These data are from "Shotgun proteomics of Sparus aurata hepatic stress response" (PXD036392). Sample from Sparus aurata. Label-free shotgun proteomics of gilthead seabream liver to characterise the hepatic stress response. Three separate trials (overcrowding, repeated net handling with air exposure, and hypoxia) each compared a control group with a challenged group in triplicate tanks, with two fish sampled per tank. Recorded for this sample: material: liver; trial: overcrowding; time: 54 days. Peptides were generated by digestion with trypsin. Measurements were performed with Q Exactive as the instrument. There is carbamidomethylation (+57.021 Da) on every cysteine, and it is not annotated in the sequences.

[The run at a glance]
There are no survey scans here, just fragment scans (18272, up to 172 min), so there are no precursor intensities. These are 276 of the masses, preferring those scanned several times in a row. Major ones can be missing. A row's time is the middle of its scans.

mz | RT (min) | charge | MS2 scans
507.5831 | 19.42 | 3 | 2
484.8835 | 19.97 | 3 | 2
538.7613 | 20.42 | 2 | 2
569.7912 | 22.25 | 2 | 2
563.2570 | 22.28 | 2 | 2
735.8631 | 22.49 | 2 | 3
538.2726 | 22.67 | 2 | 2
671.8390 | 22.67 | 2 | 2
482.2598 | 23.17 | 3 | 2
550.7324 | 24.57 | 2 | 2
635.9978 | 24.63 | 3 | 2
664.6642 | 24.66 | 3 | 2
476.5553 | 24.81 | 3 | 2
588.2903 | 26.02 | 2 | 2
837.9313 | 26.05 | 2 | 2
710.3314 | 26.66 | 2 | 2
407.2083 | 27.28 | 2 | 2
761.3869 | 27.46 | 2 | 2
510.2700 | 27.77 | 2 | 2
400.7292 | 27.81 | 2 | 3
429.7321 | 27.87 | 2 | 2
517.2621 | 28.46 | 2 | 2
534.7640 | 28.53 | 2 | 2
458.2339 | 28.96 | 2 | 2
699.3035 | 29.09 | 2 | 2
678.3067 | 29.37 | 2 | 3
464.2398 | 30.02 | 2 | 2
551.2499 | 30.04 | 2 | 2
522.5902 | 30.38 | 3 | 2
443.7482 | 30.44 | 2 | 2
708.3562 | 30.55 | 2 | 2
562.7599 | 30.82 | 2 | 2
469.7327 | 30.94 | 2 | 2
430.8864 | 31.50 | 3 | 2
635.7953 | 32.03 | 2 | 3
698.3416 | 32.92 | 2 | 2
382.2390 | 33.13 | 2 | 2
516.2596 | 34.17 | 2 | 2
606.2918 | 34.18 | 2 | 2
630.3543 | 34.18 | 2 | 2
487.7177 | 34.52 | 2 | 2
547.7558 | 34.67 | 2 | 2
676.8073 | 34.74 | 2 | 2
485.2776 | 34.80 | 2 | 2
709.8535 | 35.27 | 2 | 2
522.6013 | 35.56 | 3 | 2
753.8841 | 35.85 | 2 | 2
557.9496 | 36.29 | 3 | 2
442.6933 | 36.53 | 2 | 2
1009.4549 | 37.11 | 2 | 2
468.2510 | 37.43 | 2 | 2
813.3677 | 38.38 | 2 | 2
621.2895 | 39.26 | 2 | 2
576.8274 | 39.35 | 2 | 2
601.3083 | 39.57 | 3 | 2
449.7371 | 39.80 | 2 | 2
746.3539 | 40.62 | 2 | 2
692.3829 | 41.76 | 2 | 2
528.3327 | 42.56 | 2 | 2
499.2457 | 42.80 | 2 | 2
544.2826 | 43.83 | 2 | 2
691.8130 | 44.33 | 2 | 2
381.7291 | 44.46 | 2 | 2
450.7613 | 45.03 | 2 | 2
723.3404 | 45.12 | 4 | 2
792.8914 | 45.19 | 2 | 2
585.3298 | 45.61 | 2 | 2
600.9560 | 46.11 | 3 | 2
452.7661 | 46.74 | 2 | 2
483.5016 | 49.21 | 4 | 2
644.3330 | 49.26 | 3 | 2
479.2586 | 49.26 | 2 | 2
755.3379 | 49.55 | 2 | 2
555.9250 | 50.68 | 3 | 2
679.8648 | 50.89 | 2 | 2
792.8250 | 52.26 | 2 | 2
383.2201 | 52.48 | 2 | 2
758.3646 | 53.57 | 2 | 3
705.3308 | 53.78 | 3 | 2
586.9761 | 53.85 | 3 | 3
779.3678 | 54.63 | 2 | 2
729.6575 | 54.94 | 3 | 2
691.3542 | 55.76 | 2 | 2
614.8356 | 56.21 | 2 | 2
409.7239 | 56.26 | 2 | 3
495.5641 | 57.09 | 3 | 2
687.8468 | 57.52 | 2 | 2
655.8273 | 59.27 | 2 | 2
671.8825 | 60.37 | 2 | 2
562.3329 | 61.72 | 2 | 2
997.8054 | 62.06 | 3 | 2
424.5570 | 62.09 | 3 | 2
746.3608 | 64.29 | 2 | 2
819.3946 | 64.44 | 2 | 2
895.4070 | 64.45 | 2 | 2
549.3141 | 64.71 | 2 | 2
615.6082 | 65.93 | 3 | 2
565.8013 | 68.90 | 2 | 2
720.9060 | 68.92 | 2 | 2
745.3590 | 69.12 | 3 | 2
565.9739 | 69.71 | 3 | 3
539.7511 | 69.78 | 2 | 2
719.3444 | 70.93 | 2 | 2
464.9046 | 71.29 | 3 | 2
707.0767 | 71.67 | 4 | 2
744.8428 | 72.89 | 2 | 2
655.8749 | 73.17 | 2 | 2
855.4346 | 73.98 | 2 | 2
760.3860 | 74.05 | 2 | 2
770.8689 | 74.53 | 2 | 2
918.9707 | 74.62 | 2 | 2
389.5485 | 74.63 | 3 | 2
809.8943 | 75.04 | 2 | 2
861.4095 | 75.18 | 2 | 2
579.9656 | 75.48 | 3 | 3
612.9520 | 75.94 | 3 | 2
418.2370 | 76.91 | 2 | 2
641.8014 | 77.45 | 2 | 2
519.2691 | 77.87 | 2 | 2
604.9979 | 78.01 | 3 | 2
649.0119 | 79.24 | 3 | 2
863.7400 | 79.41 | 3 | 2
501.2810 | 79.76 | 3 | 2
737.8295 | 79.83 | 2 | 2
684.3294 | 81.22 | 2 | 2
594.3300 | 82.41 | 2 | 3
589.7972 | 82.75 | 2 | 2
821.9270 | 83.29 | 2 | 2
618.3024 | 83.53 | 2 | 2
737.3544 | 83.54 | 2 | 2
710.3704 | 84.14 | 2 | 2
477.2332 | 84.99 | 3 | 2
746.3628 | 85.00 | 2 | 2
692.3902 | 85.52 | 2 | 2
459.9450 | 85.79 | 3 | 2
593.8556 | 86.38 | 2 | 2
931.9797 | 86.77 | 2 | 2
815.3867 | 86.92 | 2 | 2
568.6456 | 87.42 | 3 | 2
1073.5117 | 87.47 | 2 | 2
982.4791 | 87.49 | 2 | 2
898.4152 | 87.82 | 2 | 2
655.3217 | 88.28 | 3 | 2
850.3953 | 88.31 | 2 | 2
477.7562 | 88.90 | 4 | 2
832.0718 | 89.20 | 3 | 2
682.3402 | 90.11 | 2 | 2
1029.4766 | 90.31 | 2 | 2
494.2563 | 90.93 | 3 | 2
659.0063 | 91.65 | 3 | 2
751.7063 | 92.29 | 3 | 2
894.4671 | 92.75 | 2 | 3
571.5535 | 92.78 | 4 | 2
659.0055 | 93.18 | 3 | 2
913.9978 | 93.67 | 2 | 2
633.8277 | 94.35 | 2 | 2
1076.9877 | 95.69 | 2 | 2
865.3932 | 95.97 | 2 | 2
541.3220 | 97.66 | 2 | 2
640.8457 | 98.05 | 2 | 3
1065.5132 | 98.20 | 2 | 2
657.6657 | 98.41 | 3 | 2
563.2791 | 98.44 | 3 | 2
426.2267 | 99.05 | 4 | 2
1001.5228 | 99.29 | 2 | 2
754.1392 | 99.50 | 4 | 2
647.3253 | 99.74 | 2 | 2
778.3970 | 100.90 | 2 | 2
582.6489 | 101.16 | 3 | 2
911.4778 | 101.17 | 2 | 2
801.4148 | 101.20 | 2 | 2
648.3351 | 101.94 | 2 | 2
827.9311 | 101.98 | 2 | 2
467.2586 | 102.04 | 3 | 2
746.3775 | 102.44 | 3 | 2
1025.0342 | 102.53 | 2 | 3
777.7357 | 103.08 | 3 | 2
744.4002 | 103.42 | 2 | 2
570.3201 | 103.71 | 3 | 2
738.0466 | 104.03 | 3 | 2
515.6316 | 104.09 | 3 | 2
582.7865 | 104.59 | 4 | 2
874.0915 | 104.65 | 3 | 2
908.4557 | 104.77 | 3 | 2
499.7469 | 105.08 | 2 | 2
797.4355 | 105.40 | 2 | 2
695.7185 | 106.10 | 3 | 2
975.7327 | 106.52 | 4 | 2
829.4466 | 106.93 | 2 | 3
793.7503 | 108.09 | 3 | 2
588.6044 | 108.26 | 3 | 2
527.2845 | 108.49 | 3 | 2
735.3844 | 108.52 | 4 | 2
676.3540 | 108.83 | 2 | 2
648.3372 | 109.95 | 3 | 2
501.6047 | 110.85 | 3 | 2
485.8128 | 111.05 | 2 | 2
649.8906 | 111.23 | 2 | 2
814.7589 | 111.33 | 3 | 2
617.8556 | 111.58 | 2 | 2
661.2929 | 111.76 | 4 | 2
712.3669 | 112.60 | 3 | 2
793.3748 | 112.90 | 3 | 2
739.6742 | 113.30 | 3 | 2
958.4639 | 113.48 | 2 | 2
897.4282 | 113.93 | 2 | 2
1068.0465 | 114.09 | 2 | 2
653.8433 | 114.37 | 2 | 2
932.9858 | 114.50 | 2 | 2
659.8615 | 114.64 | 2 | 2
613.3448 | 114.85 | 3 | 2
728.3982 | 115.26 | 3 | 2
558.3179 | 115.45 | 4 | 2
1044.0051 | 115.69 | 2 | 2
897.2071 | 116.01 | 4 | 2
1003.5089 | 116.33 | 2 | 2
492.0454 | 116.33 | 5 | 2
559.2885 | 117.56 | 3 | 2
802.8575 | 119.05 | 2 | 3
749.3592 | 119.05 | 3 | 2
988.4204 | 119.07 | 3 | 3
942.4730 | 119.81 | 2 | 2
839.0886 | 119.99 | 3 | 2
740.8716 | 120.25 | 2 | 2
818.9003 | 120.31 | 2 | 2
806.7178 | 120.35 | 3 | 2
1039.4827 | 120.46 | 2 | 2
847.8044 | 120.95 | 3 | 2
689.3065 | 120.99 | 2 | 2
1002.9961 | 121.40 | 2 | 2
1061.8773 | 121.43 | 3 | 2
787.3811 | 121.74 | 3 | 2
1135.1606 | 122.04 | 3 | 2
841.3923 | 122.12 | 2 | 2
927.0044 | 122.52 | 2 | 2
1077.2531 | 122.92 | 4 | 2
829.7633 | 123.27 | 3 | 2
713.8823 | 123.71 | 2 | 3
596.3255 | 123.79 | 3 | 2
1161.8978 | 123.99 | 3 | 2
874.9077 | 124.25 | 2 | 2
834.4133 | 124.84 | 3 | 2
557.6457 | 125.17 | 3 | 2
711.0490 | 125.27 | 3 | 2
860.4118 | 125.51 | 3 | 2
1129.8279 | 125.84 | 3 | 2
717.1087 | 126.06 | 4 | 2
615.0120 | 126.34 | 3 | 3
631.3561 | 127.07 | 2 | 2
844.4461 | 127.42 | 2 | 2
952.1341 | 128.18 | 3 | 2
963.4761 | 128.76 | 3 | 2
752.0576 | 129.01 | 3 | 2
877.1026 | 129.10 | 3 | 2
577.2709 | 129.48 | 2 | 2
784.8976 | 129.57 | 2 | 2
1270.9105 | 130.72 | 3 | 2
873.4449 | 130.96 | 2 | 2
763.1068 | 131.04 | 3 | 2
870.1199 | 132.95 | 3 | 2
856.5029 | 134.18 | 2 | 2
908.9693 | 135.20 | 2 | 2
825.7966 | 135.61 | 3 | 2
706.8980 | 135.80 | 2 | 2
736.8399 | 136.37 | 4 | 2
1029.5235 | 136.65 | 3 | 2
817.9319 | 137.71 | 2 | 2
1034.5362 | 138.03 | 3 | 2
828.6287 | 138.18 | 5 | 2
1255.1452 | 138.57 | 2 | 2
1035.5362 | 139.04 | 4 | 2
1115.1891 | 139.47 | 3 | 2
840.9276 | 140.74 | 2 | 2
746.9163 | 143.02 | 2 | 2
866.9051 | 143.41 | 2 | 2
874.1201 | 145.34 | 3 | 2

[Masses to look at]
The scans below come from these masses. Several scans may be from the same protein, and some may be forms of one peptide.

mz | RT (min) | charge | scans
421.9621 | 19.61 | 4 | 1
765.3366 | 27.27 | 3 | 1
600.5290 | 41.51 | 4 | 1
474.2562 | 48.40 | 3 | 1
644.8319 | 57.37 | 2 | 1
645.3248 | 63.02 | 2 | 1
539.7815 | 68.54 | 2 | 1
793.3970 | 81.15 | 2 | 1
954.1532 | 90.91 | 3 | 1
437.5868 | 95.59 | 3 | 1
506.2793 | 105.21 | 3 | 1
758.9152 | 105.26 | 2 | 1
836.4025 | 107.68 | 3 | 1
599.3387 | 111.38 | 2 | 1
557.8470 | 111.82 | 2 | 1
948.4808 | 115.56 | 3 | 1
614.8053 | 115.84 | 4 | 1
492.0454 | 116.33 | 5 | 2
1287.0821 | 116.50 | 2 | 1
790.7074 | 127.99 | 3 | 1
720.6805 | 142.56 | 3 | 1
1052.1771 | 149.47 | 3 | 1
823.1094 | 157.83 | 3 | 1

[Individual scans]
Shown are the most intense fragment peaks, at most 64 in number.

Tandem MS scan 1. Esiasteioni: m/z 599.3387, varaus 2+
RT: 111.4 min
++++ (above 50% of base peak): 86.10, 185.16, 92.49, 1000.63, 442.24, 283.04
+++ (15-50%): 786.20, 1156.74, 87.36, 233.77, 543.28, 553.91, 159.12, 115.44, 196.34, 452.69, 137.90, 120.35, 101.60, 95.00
Identified fragments: 543.28 (b_6) | 86.10 (immonium L/I)
Top hit: TGSSPLAVPGRR, probability 60%
Protein: Myotubularin related protein 14 (MTMR14, A0A671TJ77), if the peptide is right

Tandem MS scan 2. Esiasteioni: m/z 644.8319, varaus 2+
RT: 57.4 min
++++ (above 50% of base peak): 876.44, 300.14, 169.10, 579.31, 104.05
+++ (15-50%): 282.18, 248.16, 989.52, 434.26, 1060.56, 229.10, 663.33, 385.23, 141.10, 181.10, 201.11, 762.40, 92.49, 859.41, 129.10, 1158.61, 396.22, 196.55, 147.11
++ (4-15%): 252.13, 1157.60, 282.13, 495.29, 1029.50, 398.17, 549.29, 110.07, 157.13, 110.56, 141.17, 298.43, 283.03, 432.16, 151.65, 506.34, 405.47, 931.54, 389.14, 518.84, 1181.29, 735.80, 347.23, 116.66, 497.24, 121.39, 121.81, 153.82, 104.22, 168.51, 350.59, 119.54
Identified fragments: 147.11 (y_1) | 248.16 (y_2) | 347.23 (y_3) | 434.26 (y_4) | 549.29 (y_5) | 663.33 (y_6) | 762.40 (y_7) | 876.44 (y_8) | 989.52 (y_9) | 1060.56 (y_10) | 1157.60 (y_11) | 579.31 (y_11++) | 229.10 (b_2) | 300.14 (b_3) | 129.10 (y_1-H2O) | 859.41 (y_8-NH3) | 282.13 (b_3-H2O) | 201.11 (a_2) | 141.10 (int. PA-CO) | 169.10 (int. PA) | 282.18 (int. PAI) | 396.22 (int. PAIN) | 495.29 (int. PAINV) | 104.05 (immonium M) | 1158.61 (y_11 isotope)
Top hit: MPAINVNDSVTK, probability 99%
Protein: adenosylhomocysteinase (AHCY, A0A671UQ44)

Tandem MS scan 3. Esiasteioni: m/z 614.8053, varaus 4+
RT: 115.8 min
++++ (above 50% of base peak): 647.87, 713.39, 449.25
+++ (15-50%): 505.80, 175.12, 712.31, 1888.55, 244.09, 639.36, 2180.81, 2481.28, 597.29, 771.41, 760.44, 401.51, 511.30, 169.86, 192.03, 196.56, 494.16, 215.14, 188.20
Identified fragments: 175.12 (y_1) | 760.44 (y_6) | 449.25 (y_7++) | 505.80 (y_8++) | 647.87 (y_11++) | 713.39 (y_12++) | 639.36 (y_11-NH3++) | 597.29 (b_5-H2O) | 712.31 (b_6-H2O) | 215.14 (a_2)
Top hit: ELKDEDWDMGNIIHTLTNRR, probability 90%
Protein: 1,4-alpha-glucan branching enzyme (GBE1, A0A671V463)

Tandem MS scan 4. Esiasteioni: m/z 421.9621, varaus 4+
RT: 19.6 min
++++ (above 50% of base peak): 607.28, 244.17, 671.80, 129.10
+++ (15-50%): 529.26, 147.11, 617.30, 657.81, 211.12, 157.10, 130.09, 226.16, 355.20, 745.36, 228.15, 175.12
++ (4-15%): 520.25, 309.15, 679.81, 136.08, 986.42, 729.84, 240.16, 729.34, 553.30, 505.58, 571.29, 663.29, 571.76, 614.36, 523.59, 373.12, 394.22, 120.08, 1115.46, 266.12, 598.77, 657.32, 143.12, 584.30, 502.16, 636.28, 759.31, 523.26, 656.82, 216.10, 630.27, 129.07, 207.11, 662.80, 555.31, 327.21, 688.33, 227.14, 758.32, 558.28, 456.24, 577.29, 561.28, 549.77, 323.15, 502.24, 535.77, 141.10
Identified fragments: 147.11 (y_1) | 244.17 (y_2) | 679.81 (y_11++) | 505.58 (y_12+++) | 529.26 (y_13+++) | 327.21 (b_3) | 555.31 (b_5) | 656.82 (b_11++) | 129.10 (y_1-H2O) | 130.09 (y_1-NH3) | 226.16 (y_2-H2O) | 227.14 (y_2-NH3) | 355.20 (y_3-H2O) | 143.12 (a_2) | 373.12 (int. PCD) | 456.24 (int. ARPM) | 502.16 (int. PCDE) | 657.32 (b_11++ isotope)
Top hit: VARPMQTRPCDEPK, probability 99%
Protein: a variant or close relative of Flavin-containing monooxygenase (LOC115592073, A0A671V0K1)

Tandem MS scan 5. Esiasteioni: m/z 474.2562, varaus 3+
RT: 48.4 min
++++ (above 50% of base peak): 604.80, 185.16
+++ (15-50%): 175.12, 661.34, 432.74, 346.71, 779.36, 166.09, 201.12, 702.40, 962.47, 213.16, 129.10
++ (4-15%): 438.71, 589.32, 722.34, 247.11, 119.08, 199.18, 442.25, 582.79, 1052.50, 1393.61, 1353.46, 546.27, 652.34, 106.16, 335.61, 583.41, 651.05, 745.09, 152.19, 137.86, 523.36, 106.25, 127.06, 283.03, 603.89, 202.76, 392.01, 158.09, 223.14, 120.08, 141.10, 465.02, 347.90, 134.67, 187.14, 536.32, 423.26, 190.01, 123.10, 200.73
Identified fragments: 175.12 (y_1) | 536.32 (y_4) | 346.71 (y_5++) | 432.74 (y_7++) | 604.80 (y_10++) | 661.34 (y_11++) | 213.16 (b_2) | 158.09 (y_1-NH3) | 962.47 (y_8-NH3) | 652.34 (y_11-H2O++) | 185.16 (a_2) | 120.08 (immonium F)
Top hit: VITQDGDRFTIR, probability 99%
Protein: Cellular retinoic acid-binding protein 1 (RBP7, A0A671WE28)

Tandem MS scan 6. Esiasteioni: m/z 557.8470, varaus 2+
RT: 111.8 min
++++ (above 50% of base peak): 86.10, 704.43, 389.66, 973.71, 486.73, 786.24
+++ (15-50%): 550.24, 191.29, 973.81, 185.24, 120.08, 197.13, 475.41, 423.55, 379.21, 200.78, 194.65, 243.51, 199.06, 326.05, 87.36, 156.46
Identified fragments: 704.43 (y_6) | 197.13 (b_2) | 86.10 (immonium L/I) | 120.08 (immonium F)
Top hit: VPTLPVITFK, probability 60%
Protein: Cathepsin D (CTSDb, A0A024CHZ8), if the peptide is right

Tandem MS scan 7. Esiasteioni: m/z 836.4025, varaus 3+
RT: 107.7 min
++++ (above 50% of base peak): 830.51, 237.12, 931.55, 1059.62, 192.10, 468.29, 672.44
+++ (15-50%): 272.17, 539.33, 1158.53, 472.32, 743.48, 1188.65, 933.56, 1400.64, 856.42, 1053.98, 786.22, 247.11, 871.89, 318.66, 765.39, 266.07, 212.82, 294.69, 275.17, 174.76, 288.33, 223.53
Identified fragments: 472.32 (y_4) | 672.44 (y_6) | 743.48 (y_7) | 830.51 (y_8) | 931.55 (y_9) | 1059.62 (y_10) | 1188.65 (y_11) | 247.11 (b_2-H2O) | 1158.53 (b_21-NH3++) | 237.12 (a_2)
Top hit: YTADEDGKYEFEQTSATVLALR, probability 90%
Protein: Alanine--tRNA ligase (AARS, A0A671VHR4)

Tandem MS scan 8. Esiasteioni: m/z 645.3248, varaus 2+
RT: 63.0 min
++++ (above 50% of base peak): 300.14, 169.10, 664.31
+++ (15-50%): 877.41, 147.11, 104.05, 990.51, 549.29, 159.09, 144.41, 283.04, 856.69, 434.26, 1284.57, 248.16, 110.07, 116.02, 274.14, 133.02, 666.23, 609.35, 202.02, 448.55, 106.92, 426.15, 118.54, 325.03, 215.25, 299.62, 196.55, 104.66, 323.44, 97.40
Against scan 2, this peptide measures about 0.99 Da heavier. Recurring here: scan 2's b_3, y_1, y_2, y_4 and y_5. Moved by the same mass: that scan's y_6 to 664.31, y_9 to 990.51.
Identified fragments: 147.11 (y_1) | 248.16 (y_2) | 434.26 (y_4) | 549.29 (y_5) | 664.31 (y_6) | 990.51 (y_9) | 300.14 (b_3) | 104.05 (immonium M)
Top hit: MPAINVN(+0.98)DSVTK, probability 98%
Protein: adenosylhomocysteinase (AHCY, A0A671UQ44)

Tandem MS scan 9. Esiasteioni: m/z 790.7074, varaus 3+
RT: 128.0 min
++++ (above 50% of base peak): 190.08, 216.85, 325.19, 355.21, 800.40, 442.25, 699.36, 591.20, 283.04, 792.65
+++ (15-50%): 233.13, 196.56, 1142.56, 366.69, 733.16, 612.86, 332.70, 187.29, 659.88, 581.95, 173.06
Identified fragments: 355.21 (y_3) | 699.36 (y_6) | 800.40 (y_7) | 1142.56 (y_11) | 173.06 (b_2) | 325.19 (int. PLN)
Top hit: DGQPLNM(+15.99)ILDDGGDLTNMVHAK, probability 60%
Protein: adenosylhomocysteinase (AHCY, A0A671UQ44), if the peptide is right

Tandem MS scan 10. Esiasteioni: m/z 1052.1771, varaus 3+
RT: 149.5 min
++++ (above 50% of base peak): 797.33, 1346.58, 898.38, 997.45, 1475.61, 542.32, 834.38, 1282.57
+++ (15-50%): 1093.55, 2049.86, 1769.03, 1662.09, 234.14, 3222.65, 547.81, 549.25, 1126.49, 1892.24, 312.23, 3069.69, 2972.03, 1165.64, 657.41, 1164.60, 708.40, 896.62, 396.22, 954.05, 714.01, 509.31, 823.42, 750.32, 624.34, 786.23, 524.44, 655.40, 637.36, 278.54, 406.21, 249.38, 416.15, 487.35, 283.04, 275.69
Identified fragments: 234.14 (y_2) | 549.25 (y_5) | 797.33 (y_7) | 898.38 (y_8) | 997.45 (y_9) | 1126.49 (y_10) | 1346.58 (y_12) | 1475.61 (y_13) | 312.23 (b_3) | 542.32 (b_5) | 655.40 (b_6) | 1165.64 (b_11) | 834.38 (y_8-CH4SO) | 1282.57 (y_12-CH4SO) | 396.22 (int. PINA) | 509.31 (int. PINAL) | 637.36 (int. PINALQ)
Top hit: VIVTEIDPINALQAAMEGYEVTTM(+15.99)DEASK, probability 90%
Protein: adenosylhomocysteinase (AHCY, A0A671UQ44)

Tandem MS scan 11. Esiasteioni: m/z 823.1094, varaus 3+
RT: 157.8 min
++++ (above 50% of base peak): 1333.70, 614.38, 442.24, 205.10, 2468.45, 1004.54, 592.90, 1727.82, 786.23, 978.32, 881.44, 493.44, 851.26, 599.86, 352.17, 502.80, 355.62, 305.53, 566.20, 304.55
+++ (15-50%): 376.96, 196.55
Identified fragments: 614.38 (y_5) | 1004.54 (y_9) | 1333.70 (y_12) | 205.10 (b_2) | 352.17 (b_3)
Top hit: GFFASLVDVVVESLGDAFPELKK, probability 60%
Protein: Alanine--tRNA ligase (AARS, A0A671VHR4), if the peptide is right

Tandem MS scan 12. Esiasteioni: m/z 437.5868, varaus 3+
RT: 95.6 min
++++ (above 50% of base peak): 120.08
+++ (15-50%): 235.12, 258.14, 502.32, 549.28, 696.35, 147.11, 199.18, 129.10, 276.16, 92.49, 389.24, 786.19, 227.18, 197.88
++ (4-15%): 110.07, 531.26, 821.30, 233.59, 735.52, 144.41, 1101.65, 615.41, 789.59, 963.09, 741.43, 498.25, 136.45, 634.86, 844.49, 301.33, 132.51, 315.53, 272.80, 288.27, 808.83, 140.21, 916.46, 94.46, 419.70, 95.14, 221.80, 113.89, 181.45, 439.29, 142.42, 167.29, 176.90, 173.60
Identified fragments: 147.11 (y_1) | 276.16 (y_2) | 389.24 (y_3) | 502.32 (y_4) | 615.41 (y_5) | 235.12 (b_2) | 549.28 (b_5) | 696.35 (b_6) | 129.10 (y_1-H2O) | 258.14 (y_2-H2O) | 531.26 (b_5-H2O) | 199.18 (int. IL-CO) | 227.18 (int. IL) | 110.07 (immonium H) | 120.08 (immonium F)
Top hit: HPSLNFILLEK, probability 99%
Protein: L-2-hydroxyglutarate dehydrogenase, mitochondrial (L2HGDH, A0A671X3U8)

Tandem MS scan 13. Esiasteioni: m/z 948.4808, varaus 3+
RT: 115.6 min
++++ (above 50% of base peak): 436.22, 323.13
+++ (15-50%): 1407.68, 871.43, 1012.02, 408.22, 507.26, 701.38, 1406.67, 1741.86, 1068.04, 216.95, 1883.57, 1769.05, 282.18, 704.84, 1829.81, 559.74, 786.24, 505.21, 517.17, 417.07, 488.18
Identified fragments: 701.38 (y_6) | 1741.86 (y_16) | 871.43 (y_16++) | 1012.02 (y_19++) | 323.13 (b_3) | 436.22 (b_4) | 507.26 (b_5) | 408.22 (a_4) | 282.18 (int. PLA)
Top hit: (-17.03)-QNPLAWQPALPETSGEPSQKPQESLK, probability 60%
Protein: Signal peptidase complex subunit 1 (SPCS1, A0A671W143), if the peptide is right

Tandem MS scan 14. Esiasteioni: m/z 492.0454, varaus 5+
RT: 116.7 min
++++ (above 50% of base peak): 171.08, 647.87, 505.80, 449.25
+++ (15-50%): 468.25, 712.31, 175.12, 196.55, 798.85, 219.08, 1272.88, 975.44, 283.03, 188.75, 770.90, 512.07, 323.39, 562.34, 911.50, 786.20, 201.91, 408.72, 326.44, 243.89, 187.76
Same neutral mass as scan 3, at another charge. Recurring here: scan 3's y_1, y_7++, y_8++ and y_11++.
Identified fragments: 175.12 (y_1) | 449.25 (y_7++) | 505.80 (y_8++) | 562.34 (y_9++) | 647.87 (y_11++) | 770.90 (y_13++) | 468.25 (b_4-H2O) | 712.31 (b_6-H2O)
Top hit: ELKDEDWDMGNIIHTLTNRR, probability 90%
Protein: 1,4-alpha-glucan branching enzyme (GBE1, A0A671V463)

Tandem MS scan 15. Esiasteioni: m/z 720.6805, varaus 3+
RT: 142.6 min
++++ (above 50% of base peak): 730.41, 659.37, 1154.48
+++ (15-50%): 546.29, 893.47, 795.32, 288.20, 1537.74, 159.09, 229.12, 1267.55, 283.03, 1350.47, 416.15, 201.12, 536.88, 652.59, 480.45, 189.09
Identified fragments: 288.20 (y_2) | 546.29 (y_4) | 659.37 (y_5) | 730.41 (y_6) | 893.47 (y_7) | 795.32 (b_8) | 1154.48 (b_11) | 201.12 (int. LD-CO) | 229.12 (int. LD)
Top hit: GAGDEDHIMLDIYAIEELR, probability 90%
Protein: Alanine--tRNA ligase (AARS, A0A671VHR4)

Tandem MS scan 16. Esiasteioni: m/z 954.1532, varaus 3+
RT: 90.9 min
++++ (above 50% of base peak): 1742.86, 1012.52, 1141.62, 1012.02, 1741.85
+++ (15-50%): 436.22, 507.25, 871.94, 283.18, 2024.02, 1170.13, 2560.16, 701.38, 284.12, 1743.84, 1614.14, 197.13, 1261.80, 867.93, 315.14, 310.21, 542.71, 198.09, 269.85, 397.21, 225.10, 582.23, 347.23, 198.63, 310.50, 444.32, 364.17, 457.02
Identified fragments: 347.23 (y_3) | 701.38 (y_6) | 1141.62 (y_10) | 1741.85 (y_16) | 1012.02 (y_19++) | 225.10 (b_2-H2O) | 436.22 (b_4-NH3) | 507.25 (b_5-NH3) | 284.12 (int. GEP) | 1012.52 (y_19++ isotope) | 1742.86 (y_16 isotope)
Top hit: QNPLAWQPALPETSGEPSQKPQESLK, probability 60%
Protein: Signal peptidase complex subunit 1 (SPCS1, A0A671W143), if the peptide is right

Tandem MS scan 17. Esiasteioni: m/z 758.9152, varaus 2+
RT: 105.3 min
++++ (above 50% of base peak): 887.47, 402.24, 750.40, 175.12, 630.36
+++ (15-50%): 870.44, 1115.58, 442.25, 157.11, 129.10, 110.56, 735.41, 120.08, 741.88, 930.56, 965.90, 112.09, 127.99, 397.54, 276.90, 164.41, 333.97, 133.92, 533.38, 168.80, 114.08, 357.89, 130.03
Identified fragments: 175.12 (y_1) | 402.24 (y_3) | 630.36 (y_5) | 887.47 (b_7) | 1115.58 (b_9) | 157.11 (y_1-H2O) | 870.44 (b_7-NH3) | 750.40 (precursor-NH3++) | 112.09 (immonium R-NH3) | 120.08 (immonium F)
Top hit: RQFNLLDIDNLR, probability 90%
Protein: 1,4-alpha-glucan branching enzyme (GBE1, A0A671V463)

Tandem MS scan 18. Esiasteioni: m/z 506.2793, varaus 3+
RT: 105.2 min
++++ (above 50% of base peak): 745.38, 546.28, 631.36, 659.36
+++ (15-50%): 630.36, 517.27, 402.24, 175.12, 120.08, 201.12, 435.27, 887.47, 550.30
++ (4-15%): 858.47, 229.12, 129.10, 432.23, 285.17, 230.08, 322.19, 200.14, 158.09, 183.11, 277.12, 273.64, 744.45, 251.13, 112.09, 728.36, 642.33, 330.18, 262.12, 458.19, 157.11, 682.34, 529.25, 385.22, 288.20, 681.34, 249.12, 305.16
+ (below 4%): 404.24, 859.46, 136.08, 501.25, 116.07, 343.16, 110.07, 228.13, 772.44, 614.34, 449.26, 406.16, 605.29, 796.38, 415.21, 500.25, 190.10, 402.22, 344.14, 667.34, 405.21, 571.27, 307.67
Same neutral mass as scan 17, in a different charge state and at about the same time. The peaks in common include scan 17's b_7, y_1, y_3 and y_5.
Identified fragments: 175.12 (y_1) | 288.20 (y_2) | 402.24 (y_3) | 517.27 (y_4) | 630.36 (y_5) | 745.38 (y_6) | 858.47 (y_7) | 285.17 (b_2) | 432.23 (b_3) | 546.28 (b_4) | 273.64 (b_4++) | 659.36 (b_5) | 330.18 (b_5++) | 772.44 (b_6) | 887.47 (b_7) | 157.11 (y_1-H2O) | 158.09 (y_1-NH3) | 385.22 (y_3-NH3) | 500.25 (y_4-NH3) | 728.36 (y_6-NH3) | 415.21 (b_3-NH3) | 529.25 (b_4-NH3) | 642.33 (b_5-NH3) | 404.24 (a_3) | 631.36 (a_5) | 744.45 (a_6) | 200.14 (int. NL-CO) | 201.12 (int. LD-CO) | 228.13 (int. NL) | 229.12 (int. LD) | 230.08 (int. DN) | 262.12 (int. FN) | 343.16 (int. IDN) | 344.14 (int. DID) | 458.19 (int. DIDN) | 112.09 (immonium R-NH3) | 120.08 (immonium F)
Top hit: RQFNLLDIDNLR, probability 99%
Protein: 1,4-alpha-glucan branching enzyme (GBE1, A0A671V463)

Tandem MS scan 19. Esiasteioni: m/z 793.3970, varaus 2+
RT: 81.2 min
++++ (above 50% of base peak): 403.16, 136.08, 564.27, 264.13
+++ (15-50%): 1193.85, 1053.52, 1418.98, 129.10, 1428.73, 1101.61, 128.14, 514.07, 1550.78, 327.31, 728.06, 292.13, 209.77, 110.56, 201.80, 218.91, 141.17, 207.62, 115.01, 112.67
Identified fragments: 564.27 (y_6) | 1053.52 (y_10) | 292.13 (b_2) | 129.10 (y_1-H2O) | 403.16 (b_3-NH3) | 264.13 (a_2) | 136.08 (immonium Y)
Top hit: QYQLLFTQGSGESK, probability 60%
Protein: Histocompatibility (minor) 13 (HM13, A0A671YRY8), if the peptide is right

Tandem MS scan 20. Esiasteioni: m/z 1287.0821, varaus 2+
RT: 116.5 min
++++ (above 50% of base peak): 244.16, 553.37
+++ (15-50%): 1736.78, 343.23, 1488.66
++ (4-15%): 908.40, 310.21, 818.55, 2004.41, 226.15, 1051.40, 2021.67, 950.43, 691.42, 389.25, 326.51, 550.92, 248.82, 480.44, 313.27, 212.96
Identified fragments: 244.16 (y_2) | 343.23 (y_3) | 553.37 (y_5) | 1736.78 (y_15) | 908.40 (b_10) | 226.15 (y_2-H2O) | 1488.66 (y_13-CH4SO) | 310.21 (int. PIV)
Top hit: GGSGSTYNLALEEDCM(+15.99)FGDPIVPK, probability 60%
Protein: Cathepsin Z (CTSZ, A0A671YI65), if the peptide is right

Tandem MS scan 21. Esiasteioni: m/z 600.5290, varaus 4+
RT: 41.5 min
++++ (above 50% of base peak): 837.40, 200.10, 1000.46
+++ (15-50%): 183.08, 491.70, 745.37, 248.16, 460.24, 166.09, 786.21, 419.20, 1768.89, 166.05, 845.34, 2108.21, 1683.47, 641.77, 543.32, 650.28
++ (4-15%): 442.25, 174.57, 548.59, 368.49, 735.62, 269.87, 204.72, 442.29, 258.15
Identified fragments: 248.16 (y_2) | 460.24 (y_4) | 745.37 (y_7) | 845.34 (b_8) | 491.70 (b_9++) | 650.28 (b_12++)
Top hit: AAHYETGDHMVSLNQPTSPDTK, probability 90%
Protein: Alpha-2-macroglobulin-like (LOC115574604, A0A671U9S6)

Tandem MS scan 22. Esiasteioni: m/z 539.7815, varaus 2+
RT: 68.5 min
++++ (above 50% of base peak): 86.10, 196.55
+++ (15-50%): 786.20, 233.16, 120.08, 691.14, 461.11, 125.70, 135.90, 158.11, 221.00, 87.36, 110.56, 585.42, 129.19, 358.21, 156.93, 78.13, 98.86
Identified fragments: 358.21 (b_3) | 233.16 (a_2) | 86.10 (immonium L/I) | 120.08 (immonium F)
Top hit: IFPESFPNK, probability 60%
Protein: Histocompatibility (minor) 13 (HM13, A0A671YRY8), if the peptide is right

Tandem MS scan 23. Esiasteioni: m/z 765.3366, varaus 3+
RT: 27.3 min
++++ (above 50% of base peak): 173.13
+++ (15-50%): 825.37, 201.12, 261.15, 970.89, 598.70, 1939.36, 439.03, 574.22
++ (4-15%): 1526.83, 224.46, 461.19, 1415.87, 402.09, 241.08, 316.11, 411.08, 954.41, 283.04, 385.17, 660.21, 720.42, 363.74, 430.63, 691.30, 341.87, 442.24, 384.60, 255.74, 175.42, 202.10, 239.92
Identified fragments: 261.15 (y_2) | 825.37 (y_14++) | 954.41 (y_16++) | 201.12 (b_2) | 173.13 (a_2) | 316.11 (int. EGE) | 574.22 (int. PMETD)
Top hit: TVEGEEPMETDQTAKEEENK, probability 60%
Protein: Heat shock protein 4a (HSPA4, A0A671TS23), if the peptide is right

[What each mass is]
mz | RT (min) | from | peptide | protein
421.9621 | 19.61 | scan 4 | VARPMQTRPCDEPK | a variant or close relative of Flavin-containing monooxygenase (A0A671V0K1)
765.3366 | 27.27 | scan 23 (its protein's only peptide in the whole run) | TVEGEEPMETDQTAKEEENK (uncertain) | HSPA4, if the peptide is right (rests on one peptide)
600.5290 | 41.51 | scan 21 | AAHYETGDHMVSLNQPTSPDTK | Alpha-2-macroglobulin-like (A0A671U9S6)
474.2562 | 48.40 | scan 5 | VITQDGDRFTIR | RBP7
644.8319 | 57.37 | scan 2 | MPAINVNDSVTK | AHCY
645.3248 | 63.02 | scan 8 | MPAINVN(+0.98)DSVTK | AHCY
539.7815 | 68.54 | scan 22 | IFPESFPNK (uncertain) | HM13, if the peptide is right
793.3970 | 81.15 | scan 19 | QYQLLFTQGSGESK (uncertain) | HM13, if the peptide is right
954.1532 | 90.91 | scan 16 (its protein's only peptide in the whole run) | QNPLAWQPALPETSGEPSQKPQESLK (uncertain) | SPCS1, if the peptide is right (rests on one peptide)
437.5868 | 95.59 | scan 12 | HPSLNFILLEK | L2HGDH
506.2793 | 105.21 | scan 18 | RQFNLLDIDNLR | GBE1
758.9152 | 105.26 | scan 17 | RQFNLLDIDNLR | GBE1
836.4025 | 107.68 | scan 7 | YTADEDGKYEFEQTSATVLALR | AARS
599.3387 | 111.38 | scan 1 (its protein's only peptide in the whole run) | TGSSPLAVPGRR (uncertain) | MTMR14, if the peptide is right (rests on one peptide)
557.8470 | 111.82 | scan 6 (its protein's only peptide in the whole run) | VPTLPVITFK (uncertain) | CTSDb, if the peptide is right (rests on one peptide)
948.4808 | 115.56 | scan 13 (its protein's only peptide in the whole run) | (-17.03)-QNPLAWQPALPETSGEPSQKPQESLK (uncertain) | SPCS1, if the peptide is right (rests on one peptide)
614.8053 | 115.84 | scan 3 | ELKDEDWDMGNIIHTLTNRR | GBE1
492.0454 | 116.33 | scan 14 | ELKDEDWDMGNIIHTLTNRR | GBE1
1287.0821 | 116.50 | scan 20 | GGSGSTYNLALEEDCM(+15.99)FGDPIVPK (uncertain) | CTSZ, if the peptide is right
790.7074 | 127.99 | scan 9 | DGQPLNM(+15.99)ILDDGGDLTNMVHAK (uncertain) | AHCY, if the peptide is right
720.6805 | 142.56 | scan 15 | GAGDEDHIMLDIYAIEELR | AARS
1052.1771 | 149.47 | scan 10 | VIVTEIDPINALQAAMEGYEVTTM(+15.99)DEASK | AHCY
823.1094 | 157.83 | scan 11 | GFFASLVDVVVESLGDAFPELKK (uncertain) | AARS, if the peptide is right

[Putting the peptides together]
- Scans 2, 8 and 10: 2 peptides of adenosylhomocysteinase (AHCY, A0A671UQ44). These scans cover residues 176-187 and 240-268 of its 433 residues. Scan 9 may belong here too.
- Scans 3, 14, 17 and 18: 2 peptides of 1,4-alpha-glucan branching enzyme (GBE1, A0A671V463). These scans cover residues 434-453 and 550-561 of its 689 residues.
- Scans 7 and 15: 2 peptides of Alanine--tRNA ligase (AARS, A0A671VHR4). These scans cover residues 464-482 and 497-518 of its 974 residues. Scan 11 may belong here too.